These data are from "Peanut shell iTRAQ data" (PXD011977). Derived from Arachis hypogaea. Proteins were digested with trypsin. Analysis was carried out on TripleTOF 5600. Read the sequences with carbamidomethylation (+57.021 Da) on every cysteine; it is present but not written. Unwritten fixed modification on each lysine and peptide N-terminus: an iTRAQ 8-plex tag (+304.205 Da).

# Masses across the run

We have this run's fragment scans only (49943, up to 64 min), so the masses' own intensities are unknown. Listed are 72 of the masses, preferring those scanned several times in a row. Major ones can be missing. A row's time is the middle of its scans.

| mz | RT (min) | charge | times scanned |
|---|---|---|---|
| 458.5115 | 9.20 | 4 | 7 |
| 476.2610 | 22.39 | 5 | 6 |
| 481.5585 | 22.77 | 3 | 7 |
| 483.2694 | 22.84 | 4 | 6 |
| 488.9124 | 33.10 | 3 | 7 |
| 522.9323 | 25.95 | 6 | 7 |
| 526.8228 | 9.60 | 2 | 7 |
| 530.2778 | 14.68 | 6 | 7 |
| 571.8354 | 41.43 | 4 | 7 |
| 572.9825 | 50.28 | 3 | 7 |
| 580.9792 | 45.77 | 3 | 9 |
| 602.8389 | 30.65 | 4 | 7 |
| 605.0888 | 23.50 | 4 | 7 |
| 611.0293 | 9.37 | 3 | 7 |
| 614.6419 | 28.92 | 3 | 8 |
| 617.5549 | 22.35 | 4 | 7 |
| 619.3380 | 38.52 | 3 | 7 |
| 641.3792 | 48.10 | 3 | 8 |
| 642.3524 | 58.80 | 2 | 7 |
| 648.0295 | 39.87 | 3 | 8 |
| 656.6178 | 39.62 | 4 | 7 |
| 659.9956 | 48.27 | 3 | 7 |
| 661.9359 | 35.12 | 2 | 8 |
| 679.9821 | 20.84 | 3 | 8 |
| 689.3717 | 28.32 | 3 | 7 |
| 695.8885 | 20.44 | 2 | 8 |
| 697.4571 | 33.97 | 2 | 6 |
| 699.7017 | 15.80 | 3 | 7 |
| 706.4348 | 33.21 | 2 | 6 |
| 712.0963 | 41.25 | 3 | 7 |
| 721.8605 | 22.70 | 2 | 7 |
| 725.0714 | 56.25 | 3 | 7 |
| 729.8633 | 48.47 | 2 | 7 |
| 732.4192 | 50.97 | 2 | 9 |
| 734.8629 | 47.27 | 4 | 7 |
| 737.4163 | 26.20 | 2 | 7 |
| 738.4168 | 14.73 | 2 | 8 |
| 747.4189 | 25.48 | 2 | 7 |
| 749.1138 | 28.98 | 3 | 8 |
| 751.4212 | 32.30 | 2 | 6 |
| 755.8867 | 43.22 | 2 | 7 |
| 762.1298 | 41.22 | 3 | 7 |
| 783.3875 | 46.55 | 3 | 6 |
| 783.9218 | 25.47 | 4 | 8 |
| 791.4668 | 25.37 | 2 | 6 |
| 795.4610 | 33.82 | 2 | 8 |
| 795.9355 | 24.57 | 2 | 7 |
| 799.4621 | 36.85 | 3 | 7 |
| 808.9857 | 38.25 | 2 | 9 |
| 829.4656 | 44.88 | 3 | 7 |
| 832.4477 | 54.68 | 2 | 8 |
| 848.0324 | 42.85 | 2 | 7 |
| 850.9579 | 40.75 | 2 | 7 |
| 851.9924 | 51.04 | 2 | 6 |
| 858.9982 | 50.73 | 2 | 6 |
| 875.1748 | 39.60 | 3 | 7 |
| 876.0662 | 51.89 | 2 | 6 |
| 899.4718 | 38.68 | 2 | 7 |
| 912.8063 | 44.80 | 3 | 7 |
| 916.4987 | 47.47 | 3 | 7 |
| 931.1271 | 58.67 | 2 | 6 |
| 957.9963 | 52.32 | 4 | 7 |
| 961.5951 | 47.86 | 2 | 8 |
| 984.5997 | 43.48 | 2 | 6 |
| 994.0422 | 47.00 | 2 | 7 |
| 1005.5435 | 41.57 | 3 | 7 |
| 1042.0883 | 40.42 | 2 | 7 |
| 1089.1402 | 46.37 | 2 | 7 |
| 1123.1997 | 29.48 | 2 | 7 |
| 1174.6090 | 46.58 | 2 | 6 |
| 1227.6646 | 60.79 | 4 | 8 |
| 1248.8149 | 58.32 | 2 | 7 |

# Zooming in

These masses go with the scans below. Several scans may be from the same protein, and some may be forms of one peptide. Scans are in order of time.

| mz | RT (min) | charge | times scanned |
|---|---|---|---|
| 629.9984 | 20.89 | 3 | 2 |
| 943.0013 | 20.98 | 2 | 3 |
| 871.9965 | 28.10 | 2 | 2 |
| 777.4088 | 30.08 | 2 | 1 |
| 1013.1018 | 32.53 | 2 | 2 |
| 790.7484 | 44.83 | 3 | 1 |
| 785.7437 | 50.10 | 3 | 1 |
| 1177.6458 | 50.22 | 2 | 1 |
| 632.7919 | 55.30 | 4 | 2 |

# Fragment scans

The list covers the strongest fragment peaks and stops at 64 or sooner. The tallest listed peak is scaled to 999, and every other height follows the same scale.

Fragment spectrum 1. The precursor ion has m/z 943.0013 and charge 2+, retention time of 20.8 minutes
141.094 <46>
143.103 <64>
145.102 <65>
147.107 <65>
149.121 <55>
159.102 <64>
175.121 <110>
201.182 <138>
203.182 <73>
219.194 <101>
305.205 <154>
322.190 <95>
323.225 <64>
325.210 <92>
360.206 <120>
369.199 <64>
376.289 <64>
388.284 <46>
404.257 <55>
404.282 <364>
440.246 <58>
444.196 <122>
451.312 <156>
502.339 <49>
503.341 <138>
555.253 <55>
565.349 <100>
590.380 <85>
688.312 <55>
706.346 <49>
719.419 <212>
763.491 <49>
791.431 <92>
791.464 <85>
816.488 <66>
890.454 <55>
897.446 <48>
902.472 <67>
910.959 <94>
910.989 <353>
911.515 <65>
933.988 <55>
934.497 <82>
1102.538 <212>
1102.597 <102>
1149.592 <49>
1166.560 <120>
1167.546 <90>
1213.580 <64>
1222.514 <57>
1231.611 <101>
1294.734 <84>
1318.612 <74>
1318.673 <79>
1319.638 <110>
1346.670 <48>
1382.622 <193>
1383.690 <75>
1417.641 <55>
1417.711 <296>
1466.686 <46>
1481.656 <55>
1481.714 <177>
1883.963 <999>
Proposed peptide: VVSEPIEM[+15.9949]TQEFR (near certain, 99%)
Fragment annotation:
141.094 <46> (?)
143.103 <64> (?)
145.102 <65> (?)
147.107 <65> (?)
149.121 <55> (?)
159.102 <64> (?)
175.121 <110> (y1)
201.182 <138> (?)
203.182 <73> (?)
219.194 <101> (?)
305.205 <154> (?)
322.190 <95> (y2)
323.225 <64> (?)
325.210 <92> (?)
360.206 <120> (?)
369.199 <64> (?)
376.289 <64> (a1)
388.284 <46> (?)
404.257 <55> (?)
404.282 <364> (b1)
440.246 <58> (?)
444.196 <122> (?)
451.312 <156> (?)
502.339 <49> (?)
503.341 <138> (b2)
555.253 <55> (?)
565.349 <100> (?)
590.380 <85> (b3)
688.312 <55> (?)
706.346 <49> (?)
719.419 <212> (b4)
763.491 <49> (?)
791.431 <92> (?)
791.464 <85> (?)
816.488 <66> (b5)
890.454 <55> (?)
897.446 <48> (?)
902.472 <67> (?)
910.959 <94> (?)
910.989 <353> (parent-64^2+)
911.515 <65> (?)
933.988 <55> (parent-18^2+)
934.497 <82> (parent-17^2+)
1102.538 <212> (?)
1102.597 <102> (?)
1149.592 <49> (?)
1166.560 <120> (y9)
1167.546 <90> (?)
1213.580 <64> (?)
1222.514 <57> (?)
1231.611 <101> (?)
1294.734 <84> (?)
1318.612 <74> (?)
1318.673 <79> (?)
1319.638 <110> (?)
1346.670 <48> (?)
1382.622 <193> (y11)
1383.690 <75> (?)
1417.641 <55> (?)
1417.711 <296> (b10-17)
1466.686 <46> (?)
1481.656 <55> (?)
1481.714 <177> (y12)
1883.963 <999> (?)

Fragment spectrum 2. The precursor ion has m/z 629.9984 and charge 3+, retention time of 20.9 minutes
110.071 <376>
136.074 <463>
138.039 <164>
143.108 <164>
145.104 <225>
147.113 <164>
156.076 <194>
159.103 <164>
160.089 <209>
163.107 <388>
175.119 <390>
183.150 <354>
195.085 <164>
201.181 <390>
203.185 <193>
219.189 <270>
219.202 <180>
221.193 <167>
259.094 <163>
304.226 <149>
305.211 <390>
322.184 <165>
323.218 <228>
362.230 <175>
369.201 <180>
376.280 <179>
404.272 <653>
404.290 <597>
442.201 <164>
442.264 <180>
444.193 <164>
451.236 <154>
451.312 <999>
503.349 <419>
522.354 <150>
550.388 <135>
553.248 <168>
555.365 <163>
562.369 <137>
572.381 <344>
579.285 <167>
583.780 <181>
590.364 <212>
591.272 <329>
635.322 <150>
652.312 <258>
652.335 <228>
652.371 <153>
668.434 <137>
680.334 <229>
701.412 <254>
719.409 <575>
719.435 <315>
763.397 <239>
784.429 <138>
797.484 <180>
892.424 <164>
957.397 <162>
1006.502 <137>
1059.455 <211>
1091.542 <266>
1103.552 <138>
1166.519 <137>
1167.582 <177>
Proposed peptide: VVSEPIEM[+15.9949]TQEFR via the M+3 peak (near certain, 99%)
Fragment annotation:
110.071 <376> (?)
136.074 <463> (?)
138.039 <164> (?)
143.108 <164> (?)
145.104 <225> (?)
147.113 <164> (?)
156.076 <194> (?)
159.103 <164> (?)
160.089 <209> (?)
163.107 <388> (?)
175.119 <390> (y1)
183.150 <354> (?)
195.085 <164> (?)
201.181 <390> (?)
203.185 <193> (?)
219.189 <270> (?)
219.202 <180> (?)
221.193 <167> (?)
259.094 <163> (?)
304.226 <149> (?)
305.211 <390> (cleaved tag)
322.184 <165> (y2)
323.218 <228> (?)
362.230 <175> (?)
369.201 <180> (?)
376.280 <179> (a1)
404.272 <653> (?)
404.290 <597> (?)
442.201 <164> (?)
442.264 <180> (?)
444.193 <164> (?)
451.236 <154> (y3)
451.312 <999> (?)
503.349 <419> (b2)
522.354 <150> (?)
550.388 <135> (?)
553.248 <168> (?)
555.365 <163> (?)
562.369 <137> (?)
572.381 <344> (b3-18)
579.285 <167> (y4)
583.780 <181> (y9^2+)
590.364 <212> (?)
591.272 <329> (?)
635.322 <150> (?)
652.312 <258> (?)
652.335 <228> (?)
652.371 <153> (?)
668.434 <137> (?)
680.334 <229> (y5)
701.412 <254> (b4-18)
719.409 <575> (?)
719.435 <315> (b4)
763.397 <239> (?)
784.429 <138> (?)
797.484 <180> (?)
892.424 <164> (?)
957.397 <162> (?)
1006.502 <137> (?)
1059.455 <211> (?)
1091.542 <266> (?)
1103.552 <138> (?)
1166.519 <137> (?)
1167.582 <177> (?)

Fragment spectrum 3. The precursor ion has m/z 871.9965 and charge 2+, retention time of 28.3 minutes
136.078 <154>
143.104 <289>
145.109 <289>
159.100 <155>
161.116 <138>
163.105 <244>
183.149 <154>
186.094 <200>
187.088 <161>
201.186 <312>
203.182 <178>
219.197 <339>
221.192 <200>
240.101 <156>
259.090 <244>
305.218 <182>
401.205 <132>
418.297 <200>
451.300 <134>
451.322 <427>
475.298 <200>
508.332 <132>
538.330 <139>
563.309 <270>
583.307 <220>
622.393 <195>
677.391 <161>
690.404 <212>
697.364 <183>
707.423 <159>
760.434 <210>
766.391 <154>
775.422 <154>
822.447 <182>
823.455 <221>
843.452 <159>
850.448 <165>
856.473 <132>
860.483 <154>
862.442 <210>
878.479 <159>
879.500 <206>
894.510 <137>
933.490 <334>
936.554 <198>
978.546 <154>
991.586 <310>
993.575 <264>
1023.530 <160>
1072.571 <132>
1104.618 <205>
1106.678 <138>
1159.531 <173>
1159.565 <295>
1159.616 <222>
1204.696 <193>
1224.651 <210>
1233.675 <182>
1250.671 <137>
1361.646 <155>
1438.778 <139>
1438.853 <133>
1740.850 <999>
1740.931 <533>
Proposed peptide: GLFGAVELNSK (very likely, 90%)
Fragment annotation:
136.078 <154> (?)
143.104 <289> (?)
145.109 <289> (?)
159.100 <155> (?)
161.116 <138> (?)
163.105 <244> (?)
183.149 <154> (?)
186.094 <200> (?)
187.088 <161> (?)
201.186 <312> (?)
203.182 <178> (?)
219.197 <339> (?)
221.192 <200> (?)
240.101 <156> (?)
259.090 <244> (?)
305.218 <182> (?)
401.205 <132> (?)
418.297 <200> (?)
451.300 <134> (?)
451.322 <427> (?)
475.298 <200> (?)
508.332 <132> (?)
538.330 <139> (?)
563.309 <270> (?)
583.307 <220> (?)
622.393 <195> (?)
677.391 <161> (?)
690.404 <212> (?)
697.364 <183> (?)
707.423 <159> (?)
760.434 <210> (?)
766.391 <154> (?)
775.422 <154> (?)
822.447 <182> (?)
823.455 <221> (?)
843.452 <159> (?)
850.448 <165> (?)
856.473 <132> (?)
860.483 <154> (?)
862.442 <210> (?)
878.479 <159> (?)
879.500 <206> (?)
894.510 <137> (y5)
933.490 <334> (?)
936.554 <198> (?)
978.546 <154> (b7)
991.586 <310> (?)
993.575 <264> (y6)
1023.530 <160> (?)
1072.571 <132> (?)
1104.618 <205> (y8-17)
1106.678 <138> (?)
1159.531 <173> (?)
1159.565 <295> (?)
1159.616 <222> (?)
1204.696 <193> (?)
1224.651 <210> (?)
1233.675 <182> (?)
1250.671 <137> (?)
1361.646 <155> (?)
1438.778 <139> (?)
1438.853 <133> (?)
1740.850 <999> (?)
1740.931 <533> (?)

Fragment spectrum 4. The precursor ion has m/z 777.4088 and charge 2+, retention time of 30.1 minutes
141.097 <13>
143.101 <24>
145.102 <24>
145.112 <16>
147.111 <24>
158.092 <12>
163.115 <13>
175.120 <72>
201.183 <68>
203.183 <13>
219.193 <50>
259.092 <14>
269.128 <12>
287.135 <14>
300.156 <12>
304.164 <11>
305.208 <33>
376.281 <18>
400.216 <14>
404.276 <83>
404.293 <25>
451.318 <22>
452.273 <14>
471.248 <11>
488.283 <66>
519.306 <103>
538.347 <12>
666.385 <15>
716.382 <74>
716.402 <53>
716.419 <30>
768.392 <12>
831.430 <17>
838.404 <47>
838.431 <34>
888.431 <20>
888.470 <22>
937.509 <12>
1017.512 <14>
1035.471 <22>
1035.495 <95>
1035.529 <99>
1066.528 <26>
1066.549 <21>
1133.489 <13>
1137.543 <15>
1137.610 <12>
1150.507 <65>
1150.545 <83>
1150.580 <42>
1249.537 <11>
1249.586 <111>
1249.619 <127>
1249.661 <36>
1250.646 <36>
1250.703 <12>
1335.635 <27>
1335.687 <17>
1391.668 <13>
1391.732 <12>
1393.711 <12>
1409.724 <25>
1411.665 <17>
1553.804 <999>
Proposed peptide: VDFGDVEALER (near certain, 99%)
Fragment annotation:
141.097 <13> (?)
143.101 <24> (?)
145.102 <24> (?)
145.112 <16> (?)
147.111 <24> (?)
158.092 <12> (y1-17)
163.115 <13> (?)
175.120 <72> (y1)
201.183 <68> (?)
203.183 <13> (?)
219.193 <50> (?)
259.092 <14> (?)
269.128 <12> (?)
287.135 <14> (y2-17)
300.156 <12> (y5-18^2+)
304.164 <11> (y2)
305.208 <33> (?)
376.281 <18> (a1)
400.216 <14> (y3-17)
404.276 <83> (b1)
404.293 <25> (?)
451.318 <22> (?)
452.273 <14> (?)
471.248 <11> (y4-17)
488.283 <66> (y4)
519.306 <103> (b2)
538.347 <12> (?)
666.385 <15> (b3)
716.382 <74> (?)
716.402 <53> (y6)
716.419 <30> (?)
768.392 <12> (parent-18^2+)
831.430 <17> (y7)
838.404 <47> (?)
838.431 <34> (b5)
888.431 <20> (y8)
888.470 <22> (?)
937.509 <12> (b6)
1017.512 <14> (y9-18)
1035.471 <22> (?)
1035.495 <95> (y9)
1035.529 <99> (?)
1066.528 <26> (b7)
1066.549 <21> (?)
1133.489 <13> (y10-17)
1137.543 <15> (?)
1137.610 <12> (?)
1150.507 <65> (?)
1150.545 <83> (y10)
1150.580 <42> (?)
1249.537 <11> (?)
1249.586 <111> (?)
1249.619 <127> (?)
1249.661 <36> (?)
1250.646 <36> (b9)
1250.703 <12> (?)
1335.635 <27> (?)
1335.687 <17> (?)
1391.668 <13> (?)
1391.732 <12> (?)
1393.711 <12> (?)
1409.724 <25> (?)
1411.665 <17> (?)
1553.804 <999> (?)

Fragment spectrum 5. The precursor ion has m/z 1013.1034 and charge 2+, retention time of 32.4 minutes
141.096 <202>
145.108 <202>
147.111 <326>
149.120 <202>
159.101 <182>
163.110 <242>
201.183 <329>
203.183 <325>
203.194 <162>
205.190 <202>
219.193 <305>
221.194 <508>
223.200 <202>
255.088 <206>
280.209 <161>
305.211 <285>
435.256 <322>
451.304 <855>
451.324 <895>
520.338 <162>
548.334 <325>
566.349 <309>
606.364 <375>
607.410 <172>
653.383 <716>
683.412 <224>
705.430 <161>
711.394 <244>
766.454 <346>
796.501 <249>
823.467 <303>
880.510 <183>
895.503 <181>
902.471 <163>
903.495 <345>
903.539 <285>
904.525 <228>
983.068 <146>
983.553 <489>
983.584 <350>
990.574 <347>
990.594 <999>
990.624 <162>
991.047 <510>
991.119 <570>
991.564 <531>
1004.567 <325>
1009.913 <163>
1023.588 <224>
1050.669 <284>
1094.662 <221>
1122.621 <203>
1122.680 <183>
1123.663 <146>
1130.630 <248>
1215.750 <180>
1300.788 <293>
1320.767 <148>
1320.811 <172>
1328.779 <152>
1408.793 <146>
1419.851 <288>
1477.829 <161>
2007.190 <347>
Proposed peptide: GLMVGVELVTDRK (very likely, 90%)
Fragment annotation:
141.096 <202> (?)
145.108 <202> (?)
147.111 <326> (?)
149.120 <202> (?)
159.101 <182> (?)
163.110 <242> (?)
201.183 <329> (?)
203.183 <325> (?)
203.194 <162> (?)
205.190 <202> (?)
219.193 <305> (?)
221.194 <508> (?)
223.200 <202> (?)
255.088 <206> (?)
280.209 <161> (?)
305.211 <285> (cleaved tag)
435.256 <322> (?)
451.304 <855> (?)
451.324 <895> (y1)
520.338 <162> (?)
548.334 <325> (?)
566.349 <309> (?)
606.364 <375> (b3)
607.410 <172> (y2)
653.383 <716> (?)
683.412 <224> (?)
705.430 <161> (b4)
711.394 <244> (?)
766.454 <346> (?)
796.501 <249> (?)
823.467 <303> (?)
880.510 <183> (?)
895.503 <181> (?)
902.471 <163> (?)
903.495 <345> (?)
903.539 <285> (?)
904.525 <228> (?)
983.068 <146> (?)
983.553 <489> (?)
983.584 <350> (?)
990.574 <347> (b7)
990.594 <999> (?)
990.624 <162> (?)
991.047 <510> (?)
991.119 <570> (?)
991.564 <531> (?)
1004.567 <325> (?)
1009.913 <163> (?)
1023.588 <224> (?)
1050.669 <284> (?)
1094.662 <221> (?)
1122.621 <203> (?)
1122.680 <183> (?)
1123.663 <146> (?)
1130.630 <248> (?)
1215.750 <180> (?)
1300.788 <293> (?)
1320.767 <148> (y9)
1320.811 <172> (?)
1328.779 <152> (?)
1408.793 <146> (?)
1419.851 <288> (y10)
1477.829 <161> (?)
2007.190 <347> (?)

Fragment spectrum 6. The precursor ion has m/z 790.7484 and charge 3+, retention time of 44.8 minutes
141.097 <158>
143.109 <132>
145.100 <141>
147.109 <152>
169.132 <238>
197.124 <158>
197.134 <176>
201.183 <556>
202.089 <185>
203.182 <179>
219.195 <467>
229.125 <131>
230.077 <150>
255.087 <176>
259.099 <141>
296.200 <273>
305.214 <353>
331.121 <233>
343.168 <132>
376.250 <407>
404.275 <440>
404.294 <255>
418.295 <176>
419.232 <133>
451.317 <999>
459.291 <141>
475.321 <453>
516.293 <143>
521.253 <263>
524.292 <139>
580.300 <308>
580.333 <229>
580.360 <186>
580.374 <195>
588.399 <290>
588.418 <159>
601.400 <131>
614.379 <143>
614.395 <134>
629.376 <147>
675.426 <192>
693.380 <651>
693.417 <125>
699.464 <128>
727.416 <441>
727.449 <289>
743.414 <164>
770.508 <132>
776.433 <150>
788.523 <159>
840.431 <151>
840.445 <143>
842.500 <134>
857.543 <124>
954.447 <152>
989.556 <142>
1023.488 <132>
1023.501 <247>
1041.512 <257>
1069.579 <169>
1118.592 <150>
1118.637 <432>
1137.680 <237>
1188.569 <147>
Proposed peptide: AM[+15.9949]GIM[+15.9949]NSFINDIFEK (near certain, 99%)
Fragment annotation:
141.097 <158> (?)
143.109 <132> (?)
145.100 <141> (?)
147.109 <152> (?)
169.132 <238> (?)
197.124 <158> (?)
197.134 <176> (?)
201.183 <556> (?)
202.089 <185> (?)
203.182 <179> (?)
219.195 <467> (?)
229.125 <131> (?)
230.077 <150> (?)
255.087 <176> (?)
259.099 <141> (?)
296.200 <273> (?)
305.214 <353> (cleaved tag)
331.121 <233> (?)
343.168 <132> (?)
376.250 <407> (b1)
404.275 <440> (?)
404.294 <255> (?)
418.295 <176> (?)
419.232 <133> (?)
451.317 <999> (y1)
459.291 <141> (?)
475.321 <453> (?)
516.293 <143> (?)
521.253 <263> (?)
524.292 <139> (?)
580.300 <308> (b3)
580.333 <229> (?)
580.360 <186> (y2)
580.374 <195> (?)
588.399 <290> (?)
588.418 <159> (?)
601.400 <131> (?)
614.379 <143> (?)
614.395 <134> (?)
629.376 <147> (?)
675.426 <192> (?)
693.380 <651> (b4)
693.417 <125> (?)
699.464 <128> (?)
727.416 <441> (y3)
727.449 <289> (?)
743.414 <164> (?)
770.508 <132> (?)
776.433 <150> (?)
788.523 <159> (?)
840.431 <151> (b5)
840.445 <143> (?)
842.500 <134> (?)
857.543 <124> (?)
954.447 <152> (?)
989.556 <142> (?)
1023.488 <132> (b7-18)
1023.501 <247> (?)
1041.512 <257> (b7)
1069.579 <169> (y6)
1118.592 <150> (?)
1118.637 <432> (?)
1137.680 <237> (?)
1188.569 <147> (b8)

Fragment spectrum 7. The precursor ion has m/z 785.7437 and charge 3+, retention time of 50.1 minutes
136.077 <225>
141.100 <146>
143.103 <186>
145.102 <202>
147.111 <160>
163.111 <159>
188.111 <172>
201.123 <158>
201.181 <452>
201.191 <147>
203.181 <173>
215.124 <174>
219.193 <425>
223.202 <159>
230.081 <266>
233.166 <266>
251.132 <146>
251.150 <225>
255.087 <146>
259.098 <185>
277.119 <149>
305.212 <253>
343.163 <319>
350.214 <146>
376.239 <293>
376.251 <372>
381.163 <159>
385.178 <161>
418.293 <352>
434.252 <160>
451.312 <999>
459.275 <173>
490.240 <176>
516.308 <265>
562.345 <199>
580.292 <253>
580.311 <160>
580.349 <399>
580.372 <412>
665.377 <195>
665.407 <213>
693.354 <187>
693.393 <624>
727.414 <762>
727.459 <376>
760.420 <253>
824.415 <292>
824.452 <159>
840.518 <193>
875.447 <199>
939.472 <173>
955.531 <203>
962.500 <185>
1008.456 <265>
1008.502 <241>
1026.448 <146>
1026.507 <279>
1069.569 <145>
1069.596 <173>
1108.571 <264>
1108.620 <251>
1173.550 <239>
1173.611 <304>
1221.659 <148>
Against scan 6, the neutral mass is about 15.01 Da lighter. Shared peaks include scan 6's b1, b3, b4, y1, y2 and y6. Moved by the same mass: scan 6's b7 to 1026.507, b8 to 1173.550.
Proposed peptide: AM[+15.9949]GIMN[+0.9840]SFINDIFEK (near certain, 98%)
Fragment annotation:
136.077 <225> (?)
141.100 <146> (?)
143.103 <186> (?)
145.102 <202> (?)
147.111 <160> (?)
163.111 <159> (?)
188.111 <172> (?)
201.123 <158> (?)
201.181 <452> (?)
201.191 <147> (?)
203.181 <173> (?)
215.124 <174> (?)
219.193 <425> (?)
223.202 <159> (?)
230.081 <266> (?)
233.166 <266> (?)
251.132 <146> (?)
251.150 <225> (?)
255.087 <146> (?)
259.098 <185> (?)
277.119 <149> (?)
305.212 <253> (cleaved tag)
343.163 <319> (IND internal)
350.214 <146> (?)
376.239 <293> (?)
376.251 <372> (b1)
381.163 <159> (?)
385.178 <161> (?)
418.293 <352> (?)
434.252 <160> (?)
451.312 <999> (y1)
459.275 <173> (?)
490.240 <176> (?)
516.308 <265> (b3-64)
562.345 <199> (y2-18)
580.292 <253> (?)
580.311 <160> (b3)
580.349 <399> (?)
580.372 <412> (y2)
665.377 <195> (y8^2+)
665.407 <213> (?)
693.354 <187> (?)
693.393 <624> (b4)
727.414 <762> (?)
727.459 <376> (?)
760.420 <253> (?)
824.415 <292> (b5)
824.452 <159> (?)
840.518 <193> (y4)
875.447 <199> (?)
939.472 <173> (b6)
955.531 <203> (y5)
962.500 <185> (b7-64)
1008.456 <265> (?)
1008.502 <241> (b7-18)
1026.448 <146> (?)
1026.507 <279> (b7)
1069.569 <145> (?)
1069.596 <173> (y6)
1108.571 <264> (?)
1108.620 <251> (?)
1173.550 <239> (b8)
1173.611 <304> (?)
1221.659 <148> (?)

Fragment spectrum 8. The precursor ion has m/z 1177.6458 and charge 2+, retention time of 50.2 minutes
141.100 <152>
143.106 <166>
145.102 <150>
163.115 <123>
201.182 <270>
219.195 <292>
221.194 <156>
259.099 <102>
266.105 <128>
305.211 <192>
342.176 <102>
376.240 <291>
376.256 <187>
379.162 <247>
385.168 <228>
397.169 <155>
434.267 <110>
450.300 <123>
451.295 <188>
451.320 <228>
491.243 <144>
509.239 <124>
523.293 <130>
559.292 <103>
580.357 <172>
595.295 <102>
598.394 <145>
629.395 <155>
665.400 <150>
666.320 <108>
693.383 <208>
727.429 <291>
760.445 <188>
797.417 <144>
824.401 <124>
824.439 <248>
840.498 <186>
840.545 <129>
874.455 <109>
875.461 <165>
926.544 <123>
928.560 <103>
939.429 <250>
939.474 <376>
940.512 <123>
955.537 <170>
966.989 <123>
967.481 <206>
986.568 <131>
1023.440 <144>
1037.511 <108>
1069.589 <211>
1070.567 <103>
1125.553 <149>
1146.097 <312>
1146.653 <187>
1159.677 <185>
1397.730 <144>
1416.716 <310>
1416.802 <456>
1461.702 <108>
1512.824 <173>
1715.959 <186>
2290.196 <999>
Relative to scan 6, this peptide measures about 15.95 Da lighter. Recurring here: scan 6's b1, b4, y1, y2, y3 and y6.
Proposed peptide: AM[+15.9949]GIMNSFINDIFEK (near certain, 98%)
Fragment annotation:
141.100 <152> (?)
143.106 <166> (?)
145.102 <150> (?)
163.115 <123> (?)
201.182 <270> (?)
219.195 <292> (?)
221.194 <156> (?)
259.099 <102> (?)
266.105 <128> (?)
305.211 <192> (cleaved tag)
342.176 <102> (?)
376.240 <291> (?)
376.256 <187> (b1)
379.162 <247> (?)
385.168 <228> (?)
397.169 <155> (?)
434.267 <110> (?)
450.300 <123> (?)
451.295 <188> (?)
451.320 <228> (y1)
491.243 <144> (?)
509.239 <124> (?)
523.293 <130> (b2)
559.292 <103> (?)
580.357 <172> (y2)
595.295 <102> (?)
598.394 <145> (?)
629.395 <155> (b4-64)
665.400 <150> (a4)
666.320 <108> (?)
693.383 <208> (b4)
727.429 <291> (y3)
760.445 <188> (?)
797.417 <144> (?)
824.401 <124> (?)
824.439 <248> (b5)
840.498 <186> (y4)
840.545 <129> (?)
874.455 <109> (?)
875.461 <165> (?)
926.544 <123> (?)
928.560 <103> (?)
939.429 <250> (?)
939.474 <376> (?)
940.512 <123> (?)
955.537 <170> (y5)
966.989 <123> (?)
967.481 <206> (?)
986.568 <131> (?)
1023.440 <144> (?)
1037.511 <108> (?)
1069.589 <211> (y6)
1070.567 <103> (?)
1125.553 <149> (?)
1146.097 <312> (?)
1146.653 <187> (?)
1159.677 <185> (?)
1397.730 <144> (?)
1416.716 <310> (?)
1416.802 <456> (?)
1461.702 <108> (?)
1512.824 <173> (y10-18)
1715.959 <186> (?)
2290.196 <999> (?)

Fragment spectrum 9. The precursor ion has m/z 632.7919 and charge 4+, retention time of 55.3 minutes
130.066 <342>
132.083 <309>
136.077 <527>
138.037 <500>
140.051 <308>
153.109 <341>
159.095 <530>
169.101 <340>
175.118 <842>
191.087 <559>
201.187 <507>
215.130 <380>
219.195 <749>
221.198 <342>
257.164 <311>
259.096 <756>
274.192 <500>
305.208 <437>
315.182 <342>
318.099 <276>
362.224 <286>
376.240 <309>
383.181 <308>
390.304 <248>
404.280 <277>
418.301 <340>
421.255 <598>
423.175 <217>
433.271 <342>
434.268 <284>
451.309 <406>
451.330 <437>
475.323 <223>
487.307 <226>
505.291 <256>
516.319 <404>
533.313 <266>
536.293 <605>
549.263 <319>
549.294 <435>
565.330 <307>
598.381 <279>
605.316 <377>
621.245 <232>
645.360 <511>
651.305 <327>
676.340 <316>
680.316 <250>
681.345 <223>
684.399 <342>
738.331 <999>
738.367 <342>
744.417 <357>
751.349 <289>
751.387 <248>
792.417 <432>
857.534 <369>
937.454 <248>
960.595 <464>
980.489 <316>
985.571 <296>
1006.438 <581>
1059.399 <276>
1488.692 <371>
Proposed peptide: unknown

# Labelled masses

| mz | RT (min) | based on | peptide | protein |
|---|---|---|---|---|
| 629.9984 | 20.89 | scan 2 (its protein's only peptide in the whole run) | VVSEPIEM[+15.9949]TQEFR via the M+3 peak | nad9 (rests on one peptide) |
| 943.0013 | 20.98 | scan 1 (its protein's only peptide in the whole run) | VVSEPIEM[+15.9949]TQEFR | nad9 (rests on one peptide) |
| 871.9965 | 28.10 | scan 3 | GLFGAVELNSK | Ornithine aminotransferase (A0A444ZSD1) |
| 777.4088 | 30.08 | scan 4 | VDFGDVEALER | Ornithine aminotransferase (A0A444ZSD1) |
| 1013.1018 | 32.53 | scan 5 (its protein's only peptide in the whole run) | GLMVGVELVTDRK | alanine--glyoxylate transaminase (A0A445DS99) (rests on one peptide) |
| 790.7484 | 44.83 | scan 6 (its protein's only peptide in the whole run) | AM[+15.9949]GIM[+15.9949]NSFINDIFEK | Histone H2B (A0A445ESG0) (rests on one peptide) |
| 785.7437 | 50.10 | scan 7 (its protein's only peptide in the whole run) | AM[+15.9949]GIMN[+0.9840]SFINDIFEK | Histone H2B (A0A445ESG0) (rests on one peptide) |
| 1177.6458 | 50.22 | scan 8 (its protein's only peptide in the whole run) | AM[+15.9949]GIMNSFINDIFEK | Histone H2B (A0A445ESG0) (rests on one peptide) |
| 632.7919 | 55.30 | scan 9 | no label | - |

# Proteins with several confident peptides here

- Scans 3 and 4: 2 peptides of Ornithine aminotransferase (Ahy_B03g061880, A0A444ZSD1). These scans cover residues 201-211 and 374-384 of its 472 residues.